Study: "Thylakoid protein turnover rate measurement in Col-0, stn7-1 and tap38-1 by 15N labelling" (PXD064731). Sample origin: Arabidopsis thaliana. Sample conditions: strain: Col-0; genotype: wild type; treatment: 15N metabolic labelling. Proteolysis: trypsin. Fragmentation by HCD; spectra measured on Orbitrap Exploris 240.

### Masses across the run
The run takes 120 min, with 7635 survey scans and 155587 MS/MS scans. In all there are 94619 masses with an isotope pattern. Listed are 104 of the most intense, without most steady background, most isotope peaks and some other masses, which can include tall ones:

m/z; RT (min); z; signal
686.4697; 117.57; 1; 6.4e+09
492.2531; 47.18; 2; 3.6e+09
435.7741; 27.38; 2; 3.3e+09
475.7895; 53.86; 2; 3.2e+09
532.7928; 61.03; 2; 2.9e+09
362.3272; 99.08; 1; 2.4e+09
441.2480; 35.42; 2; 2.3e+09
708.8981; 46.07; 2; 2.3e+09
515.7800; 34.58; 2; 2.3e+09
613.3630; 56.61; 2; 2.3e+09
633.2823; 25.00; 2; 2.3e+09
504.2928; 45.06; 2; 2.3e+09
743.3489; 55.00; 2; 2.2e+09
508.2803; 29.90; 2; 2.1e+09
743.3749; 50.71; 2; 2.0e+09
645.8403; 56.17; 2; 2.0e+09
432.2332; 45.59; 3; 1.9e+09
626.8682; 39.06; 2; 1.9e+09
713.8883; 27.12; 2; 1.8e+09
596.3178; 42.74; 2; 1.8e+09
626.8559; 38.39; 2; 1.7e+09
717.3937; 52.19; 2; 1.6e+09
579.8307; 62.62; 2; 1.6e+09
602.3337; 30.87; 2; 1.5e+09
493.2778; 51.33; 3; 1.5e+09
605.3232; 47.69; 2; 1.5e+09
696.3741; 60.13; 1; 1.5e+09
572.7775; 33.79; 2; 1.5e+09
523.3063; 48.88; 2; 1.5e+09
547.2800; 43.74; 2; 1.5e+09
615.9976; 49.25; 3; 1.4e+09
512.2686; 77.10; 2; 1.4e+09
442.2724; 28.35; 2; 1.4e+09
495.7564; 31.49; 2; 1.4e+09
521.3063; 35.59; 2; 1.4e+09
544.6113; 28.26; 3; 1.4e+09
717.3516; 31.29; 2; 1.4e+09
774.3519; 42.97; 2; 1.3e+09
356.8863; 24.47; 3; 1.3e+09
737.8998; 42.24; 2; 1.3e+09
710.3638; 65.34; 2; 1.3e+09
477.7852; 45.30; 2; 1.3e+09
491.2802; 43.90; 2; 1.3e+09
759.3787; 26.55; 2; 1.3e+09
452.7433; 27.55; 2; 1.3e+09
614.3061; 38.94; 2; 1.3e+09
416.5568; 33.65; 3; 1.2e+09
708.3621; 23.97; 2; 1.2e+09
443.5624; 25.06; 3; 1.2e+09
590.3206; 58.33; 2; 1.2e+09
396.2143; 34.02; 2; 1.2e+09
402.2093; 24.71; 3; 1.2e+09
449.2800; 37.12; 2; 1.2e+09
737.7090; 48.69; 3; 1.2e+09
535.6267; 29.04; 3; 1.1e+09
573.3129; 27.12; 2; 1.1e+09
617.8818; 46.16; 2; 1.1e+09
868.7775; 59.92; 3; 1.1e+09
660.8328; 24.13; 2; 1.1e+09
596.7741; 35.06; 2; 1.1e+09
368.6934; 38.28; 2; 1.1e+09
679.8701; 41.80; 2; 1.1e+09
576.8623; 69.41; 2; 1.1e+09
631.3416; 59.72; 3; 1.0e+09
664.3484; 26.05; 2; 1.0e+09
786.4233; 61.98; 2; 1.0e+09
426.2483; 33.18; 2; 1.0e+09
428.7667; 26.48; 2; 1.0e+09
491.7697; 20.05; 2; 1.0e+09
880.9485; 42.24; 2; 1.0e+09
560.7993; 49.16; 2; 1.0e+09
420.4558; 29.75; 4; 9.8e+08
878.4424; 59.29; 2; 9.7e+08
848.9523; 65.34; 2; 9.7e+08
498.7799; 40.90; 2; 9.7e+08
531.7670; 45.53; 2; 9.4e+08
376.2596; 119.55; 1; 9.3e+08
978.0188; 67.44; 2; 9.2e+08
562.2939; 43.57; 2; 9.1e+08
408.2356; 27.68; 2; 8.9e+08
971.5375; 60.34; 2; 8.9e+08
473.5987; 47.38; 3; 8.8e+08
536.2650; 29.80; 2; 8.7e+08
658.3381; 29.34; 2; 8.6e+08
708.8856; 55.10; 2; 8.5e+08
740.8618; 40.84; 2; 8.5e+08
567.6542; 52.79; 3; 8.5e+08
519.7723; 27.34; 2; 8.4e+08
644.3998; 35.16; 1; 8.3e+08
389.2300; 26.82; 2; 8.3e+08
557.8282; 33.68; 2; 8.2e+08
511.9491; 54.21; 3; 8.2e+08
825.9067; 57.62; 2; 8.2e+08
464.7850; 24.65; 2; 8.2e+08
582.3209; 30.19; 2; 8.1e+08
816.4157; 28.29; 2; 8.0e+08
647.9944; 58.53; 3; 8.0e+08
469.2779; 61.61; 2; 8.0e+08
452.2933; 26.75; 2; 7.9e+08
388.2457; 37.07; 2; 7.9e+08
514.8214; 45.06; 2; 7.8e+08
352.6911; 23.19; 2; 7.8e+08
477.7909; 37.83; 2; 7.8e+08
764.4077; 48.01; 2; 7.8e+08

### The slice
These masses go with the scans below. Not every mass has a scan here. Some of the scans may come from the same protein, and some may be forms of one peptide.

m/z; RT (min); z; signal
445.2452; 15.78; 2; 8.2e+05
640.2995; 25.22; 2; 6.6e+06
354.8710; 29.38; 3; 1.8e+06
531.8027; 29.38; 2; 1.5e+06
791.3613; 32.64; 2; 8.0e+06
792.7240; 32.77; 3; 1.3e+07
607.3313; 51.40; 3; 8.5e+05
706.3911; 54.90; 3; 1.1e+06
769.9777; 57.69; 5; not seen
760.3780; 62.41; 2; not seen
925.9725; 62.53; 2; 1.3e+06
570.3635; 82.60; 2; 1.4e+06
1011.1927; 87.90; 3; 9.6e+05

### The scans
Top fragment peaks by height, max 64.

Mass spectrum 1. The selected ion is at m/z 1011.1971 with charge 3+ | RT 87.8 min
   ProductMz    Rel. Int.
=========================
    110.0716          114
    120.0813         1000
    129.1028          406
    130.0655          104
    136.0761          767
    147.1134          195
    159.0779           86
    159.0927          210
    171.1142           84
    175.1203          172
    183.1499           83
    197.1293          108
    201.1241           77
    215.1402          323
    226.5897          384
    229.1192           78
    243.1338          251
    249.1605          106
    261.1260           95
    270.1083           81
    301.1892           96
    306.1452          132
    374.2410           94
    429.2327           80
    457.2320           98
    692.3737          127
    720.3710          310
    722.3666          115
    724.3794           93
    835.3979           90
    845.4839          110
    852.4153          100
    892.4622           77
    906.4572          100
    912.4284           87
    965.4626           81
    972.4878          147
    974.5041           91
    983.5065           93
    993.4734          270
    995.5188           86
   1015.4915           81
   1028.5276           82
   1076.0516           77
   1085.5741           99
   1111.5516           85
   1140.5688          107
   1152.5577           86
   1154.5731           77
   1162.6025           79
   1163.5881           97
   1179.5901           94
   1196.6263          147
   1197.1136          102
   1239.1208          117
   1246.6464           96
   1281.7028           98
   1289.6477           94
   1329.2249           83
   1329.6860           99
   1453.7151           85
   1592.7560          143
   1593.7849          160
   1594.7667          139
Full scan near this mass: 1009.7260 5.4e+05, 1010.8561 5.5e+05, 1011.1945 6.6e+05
Peak identities:
147.1134,y1 +K
374.2410,y4 +GVA
892.4622,y9
1152.5577,y11 +ME
1592.7560,y15
159.0779,b2 +TG
306.1452,b3 +F
129.1028,y1-H2O
201.1241,y2-NH3
852.4153,y16-NH3++
120.0813,imm. F
Likeliest peptide: TGFFSVLESDLLKPETIMEAC[+57.0215]TSVGVAK selected as M+2 (confidence 0.75)
From: 5-formyltetrahydrofolate cyclo-ligase-like protein COG0212 (COG0212, Q9SRE0), if the peptide is right

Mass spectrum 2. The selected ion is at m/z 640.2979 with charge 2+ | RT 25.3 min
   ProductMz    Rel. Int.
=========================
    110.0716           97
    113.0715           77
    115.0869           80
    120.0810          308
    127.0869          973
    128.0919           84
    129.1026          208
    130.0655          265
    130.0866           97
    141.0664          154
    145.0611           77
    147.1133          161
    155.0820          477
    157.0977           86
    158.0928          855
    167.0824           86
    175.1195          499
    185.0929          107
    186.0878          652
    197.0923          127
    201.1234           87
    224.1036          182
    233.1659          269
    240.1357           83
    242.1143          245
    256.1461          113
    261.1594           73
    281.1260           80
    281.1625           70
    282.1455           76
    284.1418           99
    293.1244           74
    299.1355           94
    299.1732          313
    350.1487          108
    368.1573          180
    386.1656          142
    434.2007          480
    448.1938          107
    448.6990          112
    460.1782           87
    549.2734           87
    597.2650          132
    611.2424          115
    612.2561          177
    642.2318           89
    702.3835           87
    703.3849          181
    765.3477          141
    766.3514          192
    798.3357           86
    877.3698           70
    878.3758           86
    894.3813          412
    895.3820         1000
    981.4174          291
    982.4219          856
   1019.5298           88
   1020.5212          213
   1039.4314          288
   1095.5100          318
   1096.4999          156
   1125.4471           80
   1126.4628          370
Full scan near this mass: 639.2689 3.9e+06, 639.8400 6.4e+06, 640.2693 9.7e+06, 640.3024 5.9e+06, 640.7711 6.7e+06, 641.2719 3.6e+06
Peak identities:
147.1133,y1 +K
549.2734,y5
765.3477,y7 +SE
894.3813,y8 +E
981.4174,y9 +S
186.0878,b2 +NA
299.1732,b3 +L
129.1026,y1-H2O
130.0866,y1-NH3
877.3698,y8-NH3
281.1625,b3-H2O
282.1455,b3-NH3
158.0928,a2
Likeliest peptide: NALSESEGDMVK (confidence 0.99)
From: Polyprotein of EF-Ts, chloroplastic (PETs, Q9SZD6)

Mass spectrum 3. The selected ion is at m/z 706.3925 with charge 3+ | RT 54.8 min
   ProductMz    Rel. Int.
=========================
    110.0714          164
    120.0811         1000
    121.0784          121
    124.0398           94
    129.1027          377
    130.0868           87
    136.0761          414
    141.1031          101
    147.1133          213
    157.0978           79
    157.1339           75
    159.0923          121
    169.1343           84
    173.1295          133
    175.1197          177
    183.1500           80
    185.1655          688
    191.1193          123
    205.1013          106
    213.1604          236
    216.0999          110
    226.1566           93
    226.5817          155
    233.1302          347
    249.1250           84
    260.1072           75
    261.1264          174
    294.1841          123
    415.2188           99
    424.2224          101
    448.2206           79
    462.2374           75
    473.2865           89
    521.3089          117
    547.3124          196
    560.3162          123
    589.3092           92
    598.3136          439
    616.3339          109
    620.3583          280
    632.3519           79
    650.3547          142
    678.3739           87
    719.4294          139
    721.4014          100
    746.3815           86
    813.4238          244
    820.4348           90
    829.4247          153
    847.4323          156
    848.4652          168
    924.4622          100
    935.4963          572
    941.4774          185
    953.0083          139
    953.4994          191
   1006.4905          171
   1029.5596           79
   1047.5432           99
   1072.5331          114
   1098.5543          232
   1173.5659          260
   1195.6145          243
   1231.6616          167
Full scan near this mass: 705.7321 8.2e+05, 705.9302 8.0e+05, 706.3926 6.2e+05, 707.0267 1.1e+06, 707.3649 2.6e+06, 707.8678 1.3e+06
Peak identities:
147.1133,y1 +K
448.2206,y3 +WD
1006.4905,y8
1231.6616,y10 +PK
616.3339,y10++
721.4014,y12++ +PI
953.0083,y16++
213.1604,b2 +VI
129.1027,y1-H2O
130.0868,y1-NH3
216.0999,y3-NH3++
820.4348,y14-NH3++
185.1655,a2
462.2374,int. QGIY
120.0811,imm. F
136.0761,imm. Y
159.0923,imm. W
Likeliest peptide: VIFTNTPIPKPQGIYWDK (confidence 0.90)
From: 5-formyltetrahydrofolate cyclo-ligase-like protein COG0212 (COG0212, Q9SRE0)

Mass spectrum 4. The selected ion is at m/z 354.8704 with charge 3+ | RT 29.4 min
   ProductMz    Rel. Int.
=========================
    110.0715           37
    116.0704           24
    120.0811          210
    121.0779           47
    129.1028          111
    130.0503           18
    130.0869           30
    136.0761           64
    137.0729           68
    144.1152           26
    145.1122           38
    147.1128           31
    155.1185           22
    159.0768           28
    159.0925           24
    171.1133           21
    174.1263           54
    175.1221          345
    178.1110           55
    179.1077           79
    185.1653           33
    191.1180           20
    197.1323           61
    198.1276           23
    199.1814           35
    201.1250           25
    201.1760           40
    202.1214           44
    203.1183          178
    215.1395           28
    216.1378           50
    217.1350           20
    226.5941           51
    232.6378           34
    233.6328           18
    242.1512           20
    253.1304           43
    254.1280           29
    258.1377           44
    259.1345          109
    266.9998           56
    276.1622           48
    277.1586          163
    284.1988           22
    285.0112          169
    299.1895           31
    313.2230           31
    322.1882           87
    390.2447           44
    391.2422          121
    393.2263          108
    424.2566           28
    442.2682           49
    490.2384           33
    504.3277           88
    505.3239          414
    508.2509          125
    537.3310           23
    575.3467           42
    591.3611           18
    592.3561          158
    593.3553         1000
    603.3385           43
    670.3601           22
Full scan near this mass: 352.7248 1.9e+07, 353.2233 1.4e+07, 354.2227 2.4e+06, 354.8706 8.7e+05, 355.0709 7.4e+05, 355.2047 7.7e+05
Peak identities:
175.1221,y1 +R
322.1882,y2 +F
393.2263,y3 +A
508.2509,y4 +D
313.2230,b3 +KLA
442.2682,b4 +E
490.2384,y4-H2O
424.2566,b4-H2O
537.3310,b5-H2O
120.0811,imm. F
Likeliest peptide: KLAELDAFR (confidence 0.99)
From: 5-formyltetrahydrofolate cyclo-ligase-like protein COG0212 (COG0212, Q9SRE0)

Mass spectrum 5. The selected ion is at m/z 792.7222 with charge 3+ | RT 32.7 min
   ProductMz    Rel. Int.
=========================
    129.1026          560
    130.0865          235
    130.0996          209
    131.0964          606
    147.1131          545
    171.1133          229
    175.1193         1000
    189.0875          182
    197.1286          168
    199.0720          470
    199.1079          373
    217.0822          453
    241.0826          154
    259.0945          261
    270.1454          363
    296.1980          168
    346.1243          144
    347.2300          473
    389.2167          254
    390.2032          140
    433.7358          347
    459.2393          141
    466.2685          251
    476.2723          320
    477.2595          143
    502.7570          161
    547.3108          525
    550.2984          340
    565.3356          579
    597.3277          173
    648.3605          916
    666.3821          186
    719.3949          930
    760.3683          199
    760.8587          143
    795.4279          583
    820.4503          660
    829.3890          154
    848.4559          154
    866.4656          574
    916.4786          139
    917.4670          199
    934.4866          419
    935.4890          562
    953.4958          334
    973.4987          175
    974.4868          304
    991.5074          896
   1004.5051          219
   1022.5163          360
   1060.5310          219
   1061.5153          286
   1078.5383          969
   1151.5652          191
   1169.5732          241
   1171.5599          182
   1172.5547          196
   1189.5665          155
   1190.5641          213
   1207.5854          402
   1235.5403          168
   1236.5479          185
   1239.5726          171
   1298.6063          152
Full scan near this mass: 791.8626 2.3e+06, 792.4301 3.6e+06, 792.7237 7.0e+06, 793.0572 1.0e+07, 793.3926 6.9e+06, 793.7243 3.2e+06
Peak identities:
147.1131,y1 +K
347.2300,y3 +SI
476.2723,y4 +E
547.3108,y5 +A
648.3605,y6 +T
719.3949,y7 +A
820.4503,y8 +T
934.4866,y9 +N
991.5074,y10 +G
1078.5383,y11 +S
1207.5854,y12 +E
199.1079,b2 +TP
270.1454,b3 +A
466.2685,b5 +PV
565.3356,b6 +V
666.3821,b7 +T
795.4279,b8 +E
866.4656,b9 +A
953.4958,b10 +S
1169.5732,b12 +SE
1298.6063,b13 +E
129.1026,y1-H2O
130.0865,y1-NH3
916.4786,y9-H2O
917.4670,y9-NH3
973.4987,y10-H2O
974.4868,y10-NH3
1060.5310,y11-H2O
1061.5153,y11-NH3
1189.5665,y12-H2O
1190.5641,y12-NH3
848.4559,b9-H2O
935.4890,b10-H2O
1022.5163,b11-H2O
1151.5652,b12-H2O
171.1133,a2
189.0875,int. SE-CO
197.1286,int. PV
199.0720,int. SE-H2O
217.0822,int. SE
241.0826,int. EE-H2O
259.0945,int. EE
296.1980,int. PVV
346.1243,int. SEE
597.3277,int. PVVTEA
Likeliest peptide: TPAPVVTEASSEESGNTATAESIK (confidence 0.75); PTAPVVTEASSEESGNTATAESIK (confidence 0.25)
These differ by one swap of neighbours.
From: Polyprotein of EF-Ts, chloroplastic (PETs, Q9SZD6), if the peptide is right

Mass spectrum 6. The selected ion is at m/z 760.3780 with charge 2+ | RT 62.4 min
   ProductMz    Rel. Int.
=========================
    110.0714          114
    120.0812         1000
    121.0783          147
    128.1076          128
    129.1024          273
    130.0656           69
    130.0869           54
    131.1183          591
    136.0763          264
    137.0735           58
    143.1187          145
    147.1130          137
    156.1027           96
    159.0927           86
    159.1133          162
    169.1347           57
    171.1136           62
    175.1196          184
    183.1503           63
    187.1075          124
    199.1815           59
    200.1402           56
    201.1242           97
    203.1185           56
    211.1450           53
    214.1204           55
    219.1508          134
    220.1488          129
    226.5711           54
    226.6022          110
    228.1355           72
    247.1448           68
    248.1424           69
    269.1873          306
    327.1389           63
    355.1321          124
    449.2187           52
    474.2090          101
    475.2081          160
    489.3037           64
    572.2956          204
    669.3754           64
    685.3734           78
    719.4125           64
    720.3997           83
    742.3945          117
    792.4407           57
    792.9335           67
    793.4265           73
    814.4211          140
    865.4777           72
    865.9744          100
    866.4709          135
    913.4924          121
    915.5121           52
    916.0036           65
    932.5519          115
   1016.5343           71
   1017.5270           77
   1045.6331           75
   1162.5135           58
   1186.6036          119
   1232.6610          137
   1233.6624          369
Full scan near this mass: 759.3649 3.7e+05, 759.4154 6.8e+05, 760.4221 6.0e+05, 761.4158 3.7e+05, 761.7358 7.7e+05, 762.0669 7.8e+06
Peak identities:
175.1196,y1 +R
572.2956,y4 +PWN
685.3734,y5 +L
814.4211,y6 +E
913.4924,y7 +V
1186.6036,y10 +GSE
187.1075,b2 +SV
159.1133,a2
120.0812,imm. F
159.0927,imm. W
Likeliest peptide: SVFGSEVELPWNR (confidence 0.99)
From: Conserved oligomeric Golgi complex subunit 1 (COG1, Q9FFF3)

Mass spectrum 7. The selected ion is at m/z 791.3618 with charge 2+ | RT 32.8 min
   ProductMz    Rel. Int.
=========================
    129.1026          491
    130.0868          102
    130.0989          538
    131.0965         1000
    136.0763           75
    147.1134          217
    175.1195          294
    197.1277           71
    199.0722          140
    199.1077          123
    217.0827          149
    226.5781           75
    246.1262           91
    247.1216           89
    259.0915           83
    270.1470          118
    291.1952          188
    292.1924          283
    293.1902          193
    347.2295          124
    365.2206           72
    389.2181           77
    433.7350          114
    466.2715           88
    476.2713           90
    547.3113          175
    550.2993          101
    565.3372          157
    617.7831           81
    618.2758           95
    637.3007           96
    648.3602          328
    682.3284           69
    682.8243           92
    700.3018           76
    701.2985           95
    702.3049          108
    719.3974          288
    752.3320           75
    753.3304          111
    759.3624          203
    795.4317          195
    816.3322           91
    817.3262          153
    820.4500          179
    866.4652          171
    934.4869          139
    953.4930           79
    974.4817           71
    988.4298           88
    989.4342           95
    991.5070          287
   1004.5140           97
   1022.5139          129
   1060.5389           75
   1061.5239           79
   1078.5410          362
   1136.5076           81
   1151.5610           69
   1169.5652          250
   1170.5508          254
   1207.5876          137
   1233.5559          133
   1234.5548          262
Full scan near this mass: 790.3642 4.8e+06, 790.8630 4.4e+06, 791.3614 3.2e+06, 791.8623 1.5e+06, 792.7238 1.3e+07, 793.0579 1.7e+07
Peak identities:
147.1134,y1 +K
347.2295,y3 +SI
476.2713,y4 +E
547.3113,y5 +A
648.3602,y6 +T
719.3974,y7 +A
820.4500,y8 +T
934.4869,y9 +N
991.5070,y10 +G
1078.5410,y11 +S
1207.5876,y12 +E
129.1026,y1-H2O
130.0868,y1-NH3
974.4817,y10-NH3
1060.5389,y11-H2O
1061.5239,y11-NH3
Likeliest peptide: ASSEESGNTATAESIK (confidence 0.99)
From: Polyprotein of EF-Ts, chloroplastic (PETs, Q9SZD6)

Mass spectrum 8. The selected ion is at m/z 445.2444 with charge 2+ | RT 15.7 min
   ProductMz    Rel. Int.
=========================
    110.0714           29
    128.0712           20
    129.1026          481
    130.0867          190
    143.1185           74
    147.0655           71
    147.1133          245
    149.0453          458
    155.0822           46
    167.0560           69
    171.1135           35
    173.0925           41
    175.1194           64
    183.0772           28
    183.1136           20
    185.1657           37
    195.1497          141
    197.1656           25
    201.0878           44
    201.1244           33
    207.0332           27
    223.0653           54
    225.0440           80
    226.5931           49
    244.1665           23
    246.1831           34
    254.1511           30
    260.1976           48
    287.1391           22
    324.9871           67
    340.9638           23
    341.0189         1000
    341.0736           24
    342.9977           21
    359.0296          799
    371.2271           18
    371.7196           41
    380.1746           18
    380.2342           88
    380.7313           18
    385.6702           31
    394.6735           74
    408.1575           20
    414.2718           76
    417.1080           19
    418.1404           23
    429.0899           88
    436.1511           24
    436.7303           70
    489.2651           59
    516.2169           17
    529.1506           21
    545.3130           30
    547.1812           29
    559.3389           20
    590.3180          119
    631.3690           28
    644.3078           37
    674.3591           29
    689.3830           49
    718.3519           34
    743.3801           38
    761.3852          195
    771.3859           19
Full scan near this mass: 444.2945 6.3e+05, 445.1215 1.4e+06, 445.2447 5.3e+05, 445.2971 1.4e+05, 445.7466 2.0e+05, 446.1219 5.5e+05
Peak identities:
147.1133,y1 +K
246.1831,y2 +V
414.2718,y4 +PA
545.3130,y5 +M
674.3591,y6 +E
761.3852,y7 +S
287.1391,b5++
644.3078,b6 +A
743.3801,b7 +V
129.1026,y1-H2O
130.0867,y1-NH3
436.7303,precursor-NH3++
Likeliest peptide: KSEMPAVK (confidence 0.99)
From: Polyprotein of EF-Ts, chloroplastic (PETs, Q9SZD6)

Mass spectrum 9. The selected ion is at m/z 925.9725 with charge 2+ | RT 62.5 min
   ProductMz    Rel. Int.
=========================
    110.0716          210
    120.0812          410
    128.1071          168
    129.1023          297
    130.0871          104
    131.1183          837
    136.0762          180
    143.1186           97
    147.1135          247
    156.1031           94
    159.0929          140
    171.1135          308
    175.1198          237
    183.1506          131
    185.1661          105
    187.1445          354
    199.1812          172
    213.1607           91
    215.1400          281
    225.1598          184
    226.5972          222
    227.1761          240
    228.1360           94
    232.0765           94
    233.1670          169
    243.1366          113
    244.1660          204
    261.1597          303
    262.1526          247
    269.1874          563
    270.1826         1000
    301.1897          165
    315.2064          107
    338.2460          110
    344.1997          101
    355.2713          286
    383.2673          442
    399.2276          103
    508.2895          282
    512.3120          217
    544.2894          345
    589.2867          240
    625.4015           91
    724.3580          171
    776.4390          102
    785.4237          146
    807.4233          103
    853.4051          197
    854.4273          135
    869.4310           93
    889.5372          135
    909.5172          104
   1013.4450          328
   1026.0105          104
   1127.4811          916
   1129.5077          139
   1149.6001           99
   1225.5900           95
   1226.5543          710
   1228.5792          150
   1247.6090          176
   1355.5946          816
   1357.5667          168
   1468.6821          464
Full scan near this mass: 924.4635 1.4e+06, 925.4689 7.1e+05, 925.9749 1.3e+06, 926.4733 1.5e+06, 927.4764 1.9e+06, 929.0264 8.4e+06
Peak identities:
175.1198,y1 +R
262.1526,y2 +S
508.2895,y4 +FV
853.4051,y7 +ETD
1013.4450,y8 +C[+57.0215]
1127.4811,y9 +N
1226.5543,y10 +V
1355.5946,y11 +E
1468.6821,y12 +L
869.4310,y15++ +GVL
171.1135,b2 +IG
270.1826,b3 +V
383.2673,b4 +L
143.1186,a2
355.2713,a4
185.1661,int. VL-CO
199.1812,int. LL-CO
213.1607,int. VL
215.1400,int. LE-CO
227.1761,int. LL
243.1366,int. LE
120.0812,imm. F
Likeliest peptide: IGVLLEVNC[+57.0215]ETDFVSR (confidence 0.99)
From: Polyprotein of EF-Ts, chloroplastic (PETs, Q9SZD6)

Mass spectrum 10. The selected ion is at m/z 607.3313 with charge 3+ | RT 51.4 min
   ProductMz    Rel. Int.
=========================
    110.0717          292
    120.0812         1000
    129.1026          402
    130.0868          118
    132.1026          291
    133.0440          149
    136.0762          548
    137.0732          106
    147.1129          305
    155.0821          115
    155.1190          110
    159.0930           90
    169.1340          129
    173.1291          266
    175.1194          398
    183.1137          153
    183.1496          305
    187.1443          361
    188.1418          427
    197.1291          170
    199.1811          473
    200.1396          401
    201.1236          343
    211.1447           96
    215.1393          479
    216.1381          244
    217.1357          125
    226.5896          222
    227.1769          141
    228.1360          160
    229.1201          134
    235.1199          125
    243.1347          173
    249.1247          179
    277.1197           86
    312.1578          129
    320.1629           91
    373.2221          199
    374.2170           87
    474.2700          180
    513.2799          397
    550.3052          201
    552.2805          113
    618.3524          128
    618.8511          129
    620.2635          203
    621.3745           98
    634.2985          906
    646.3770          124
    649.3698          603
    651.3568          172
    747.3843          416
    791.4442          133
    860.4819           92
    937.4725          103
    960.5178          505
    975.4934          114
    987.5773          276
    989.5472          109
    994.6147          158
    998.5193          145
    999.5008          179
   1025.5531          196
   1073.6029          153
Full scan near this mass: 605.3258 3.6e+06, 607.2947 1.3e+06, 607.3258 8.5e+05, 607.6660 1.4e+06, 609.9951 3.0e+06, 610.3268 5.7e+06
Peak identities:
175.1194,y1 +R
373.2221,y3 +PT
474.2700,y4 +T
634.2985,y5 +C[+57.0215]
747.3843,y6 +I
860.4819,y7 +I
975.4934,y8 +D
550.3052,b5
649.3698,b6 +V
960.5178,b9 +PVD
1073.6029,b10 +I
229.1201,y4-NH3++
621.3745,a6
312.1578,int. DVP
110.0717,imm. H
133.0440,imm. C(cam)
Likeliest peptide: LAIHDVPVDIIC[+57.0215]TPTR (confidence 0.99)
From: 5-formyltetrahydrofolate cyclo-ligase-like protein COG0212 (COG0212, Q9SRE0)

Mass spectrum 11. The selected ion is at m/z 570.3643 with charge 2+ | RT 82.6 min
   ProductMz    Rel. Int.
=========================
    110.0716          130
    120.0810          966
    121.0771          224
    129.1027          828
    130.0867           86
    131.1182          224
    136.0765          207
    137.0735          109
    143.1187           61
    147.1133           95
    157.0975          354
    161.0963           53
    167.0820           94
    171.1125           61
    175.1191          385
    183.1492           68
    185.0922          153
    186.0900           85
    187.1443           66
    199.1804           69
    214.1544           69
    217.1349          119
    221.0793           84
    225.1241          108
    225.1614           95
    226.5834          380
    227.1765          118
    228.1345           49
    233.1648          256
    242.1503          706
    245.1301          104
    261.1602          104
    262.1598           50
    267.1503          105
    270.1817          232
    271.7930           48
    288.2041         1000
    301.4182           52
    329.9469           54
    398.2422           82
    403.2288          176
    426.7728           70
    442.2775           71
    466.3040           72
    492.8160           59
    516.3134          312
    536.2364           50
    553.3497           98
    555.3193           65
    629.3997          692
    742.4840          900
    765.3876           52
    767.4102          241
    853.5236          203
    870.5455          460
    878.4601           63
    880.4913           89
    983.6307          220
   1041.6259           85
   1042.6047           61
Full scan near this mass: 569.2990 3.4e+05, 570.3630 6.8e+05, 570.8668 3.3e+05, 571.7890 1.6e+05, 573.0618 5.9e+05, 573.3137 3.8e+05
Peak identities:
175.1191,y1 +R
288.2041,y2 +L
403.2288,y3 +D
516.3134,y4 +L
629.3997,y5 +L
742.4840,y6 +I
870.5455,y7 +Q
983.6307,y8 +L
157.0975,b2 +GV
270.1817,b3 +L
398.2422,b4 +Q
853.5236,y7-NH3
426.7728,y7-H2O++
129.1027,a2
199.1804,int. IL-CO
214.1544,int. LQ-CO
227.1765,int. IL
242.1503,int. LQ
Likeliest peptide: GVLQILLDLR (confidence 0.99)
From: Conserved oligomeric Golgi complex subunit 1 (COG1, Q9FFF3)

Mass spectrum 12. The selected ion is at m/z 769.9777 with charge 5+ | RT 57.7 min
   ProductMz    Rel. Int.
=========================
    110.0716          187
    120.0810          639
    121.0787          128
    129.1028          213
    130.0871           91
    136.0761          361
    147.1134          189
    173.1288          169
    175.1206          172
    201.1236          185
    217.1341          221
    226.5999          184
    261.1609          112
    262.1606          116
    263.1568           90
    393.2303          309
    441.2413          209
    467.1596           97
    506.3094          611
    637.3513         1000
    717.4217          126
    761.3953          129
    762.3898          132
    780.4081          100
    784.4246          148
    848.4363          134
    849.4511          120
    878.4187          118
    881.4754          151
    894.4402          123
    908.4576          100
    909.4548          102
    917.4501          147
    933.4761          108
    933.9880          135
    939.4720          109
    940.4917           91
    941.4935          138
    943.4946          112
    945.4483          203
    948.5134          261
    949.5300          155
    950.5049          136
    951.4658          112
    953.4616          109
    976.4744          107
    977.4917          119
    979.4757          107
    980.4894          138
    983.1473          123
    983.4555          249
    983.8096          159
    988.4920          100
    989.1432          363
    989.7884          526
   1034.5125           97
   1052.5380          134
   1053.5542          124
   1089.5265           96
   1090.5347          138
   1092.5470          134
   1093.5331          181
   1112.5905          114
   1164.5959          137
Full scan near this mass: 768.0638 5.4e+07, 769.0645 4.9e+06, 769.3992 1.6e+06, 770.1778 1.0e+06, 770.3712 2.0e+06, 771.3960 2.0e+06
Peak identities:
175.1206,y1 +R
393.2303,y3 +AF
506.3094,y4 +L
637.3513,y5 +M
784.4246,y6 +F
881.4754,y7 +P
441.2413,y7++
201.1236,b2 +VT
917.4501,b25+++
989.1432,b27+++ +TN
173.1288,a2
110.0716,imm. H
120.0810,imm. F
Likeliest peptide: VTLTM[+15.9949]KEEDDGKFDETTTQGVVHTATNPFMLAFR (confidence 0.40)
From: Polyprotein of EF-Ts, chloroplastic (PETs, Q9SZD6), if the peptide is right

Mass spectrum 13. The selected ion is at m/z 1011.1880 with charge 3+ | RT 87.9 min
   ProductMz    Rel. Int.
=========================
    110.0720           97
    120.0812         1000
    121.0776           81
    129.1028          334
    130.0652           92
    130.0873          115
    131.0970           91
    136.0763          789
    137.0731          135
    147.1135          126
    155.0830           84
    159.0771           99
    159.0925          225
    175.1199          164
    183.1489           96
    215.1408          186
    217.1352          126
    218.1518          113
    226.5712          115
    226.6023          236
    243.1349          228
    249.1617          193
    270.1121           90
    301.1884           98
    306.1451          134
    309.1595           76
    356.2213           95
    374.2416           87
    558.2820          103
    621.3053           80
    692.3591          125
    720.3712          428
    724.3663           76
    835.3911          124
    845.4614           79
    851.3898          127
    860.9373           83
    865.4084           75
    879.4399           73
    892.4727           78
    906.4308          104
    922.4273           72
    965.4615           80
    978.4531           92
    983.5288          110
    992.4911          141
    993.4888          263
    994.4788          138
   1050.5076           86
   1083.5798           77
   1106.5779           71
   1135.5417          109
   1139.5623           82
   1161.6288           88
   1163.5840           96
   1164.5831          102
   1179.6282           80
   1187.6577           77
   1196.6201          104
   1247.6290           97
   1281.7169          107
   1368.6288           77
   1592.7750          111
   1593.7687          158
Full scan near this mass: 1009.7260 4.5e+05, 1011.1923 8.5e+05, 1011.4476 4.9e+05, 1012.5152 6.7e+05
Peak identities:
147.1135,y1 +K
218.1518,y2 +A
374.2416,y4 +GV
1592.7750,y15
860.9373,y16++ +K
159.0771,b2 +TG
306.1451,b3 +F
129.1028,y1-H2O
130.0873,y1-NH3
1247.6290,y12-H2O
621.3053,b6-H2O
120.0812,imm. F
1593.7687,y15 isotope
Likeliest peptide: TGFFSVLESDLLKPETIMEAC[+57.0215]TSVGVAK selected as M+2 (confidence 0.90)
From: 5-formyltetrahydrofolate cyclo-ligase-like protein COG0212 (COG0212, Q9SRE0)

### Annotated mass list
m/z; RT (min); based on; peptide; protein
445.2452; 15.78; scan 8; KSEMPAVK; PETs
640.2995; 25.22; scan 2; NALSESEGDMVK; PETs
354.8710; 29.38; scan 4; KLAELDAFR; COG0212
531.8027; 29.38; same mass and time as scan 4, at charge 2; KLAELDAFR; COG0212
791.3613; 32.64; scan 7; ASSEESGNTATAESIK; PETs
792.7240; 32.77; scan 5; TPAPVVTEASSEESGNTATAESIK (uncertain); PETs, if the peptide is right
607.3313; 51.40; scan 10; LAIHDVPVDIIC[+57.0215]TPTR; COG0212
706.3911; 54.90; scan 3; VIFTNTPIPKPQGIYWDK; COG0212
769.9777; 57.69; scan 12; VTLTM[+15.9949]KEEDDGKFDETTTQGVVHTATNPFMLAFR (only a guess); PETs, if the peptide is right
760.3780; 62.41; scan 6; SVFGSEVELPWNR; COG1
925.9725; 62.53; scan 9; IGVLLEVNC[+57.0215]ETDFVSR; PETs
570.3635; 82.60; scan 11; GVLQILLDLR; COG1
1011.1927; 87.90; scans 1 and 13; TGFFSVLESDLLKPETIMEAC[+57.0215]TSVGVAK selected as M+2; COG0212

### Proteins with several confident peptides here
- Scans 2, 7, 8 and 9: 4 peptides of Polyprotein of EF-Ts, chloroplastic (PETs, Q9SZD6). These scans cover residues 122-129, 502-517, 540-551 and 586-601 of its 953 residues. Scans 5 and 12 may belong here too.
- Scans 3, 4, 10 and 13: 4 peptides of 5-formyltetrahydrofolate cyclo-ligase-like protein COG0212 (COG0212, Q9SRE0). These scans cover residues 131-139, 175-202 and 277-310 of its 354 residues. Scan 1 may belong here too.
- Scans 6 and 11: 2 peptides of Conserved oligomeric Golgi complex subunit 1 (COG1, Q9FFF3). These scans cover residues 404-416 and 831-840 of its 1068 residues.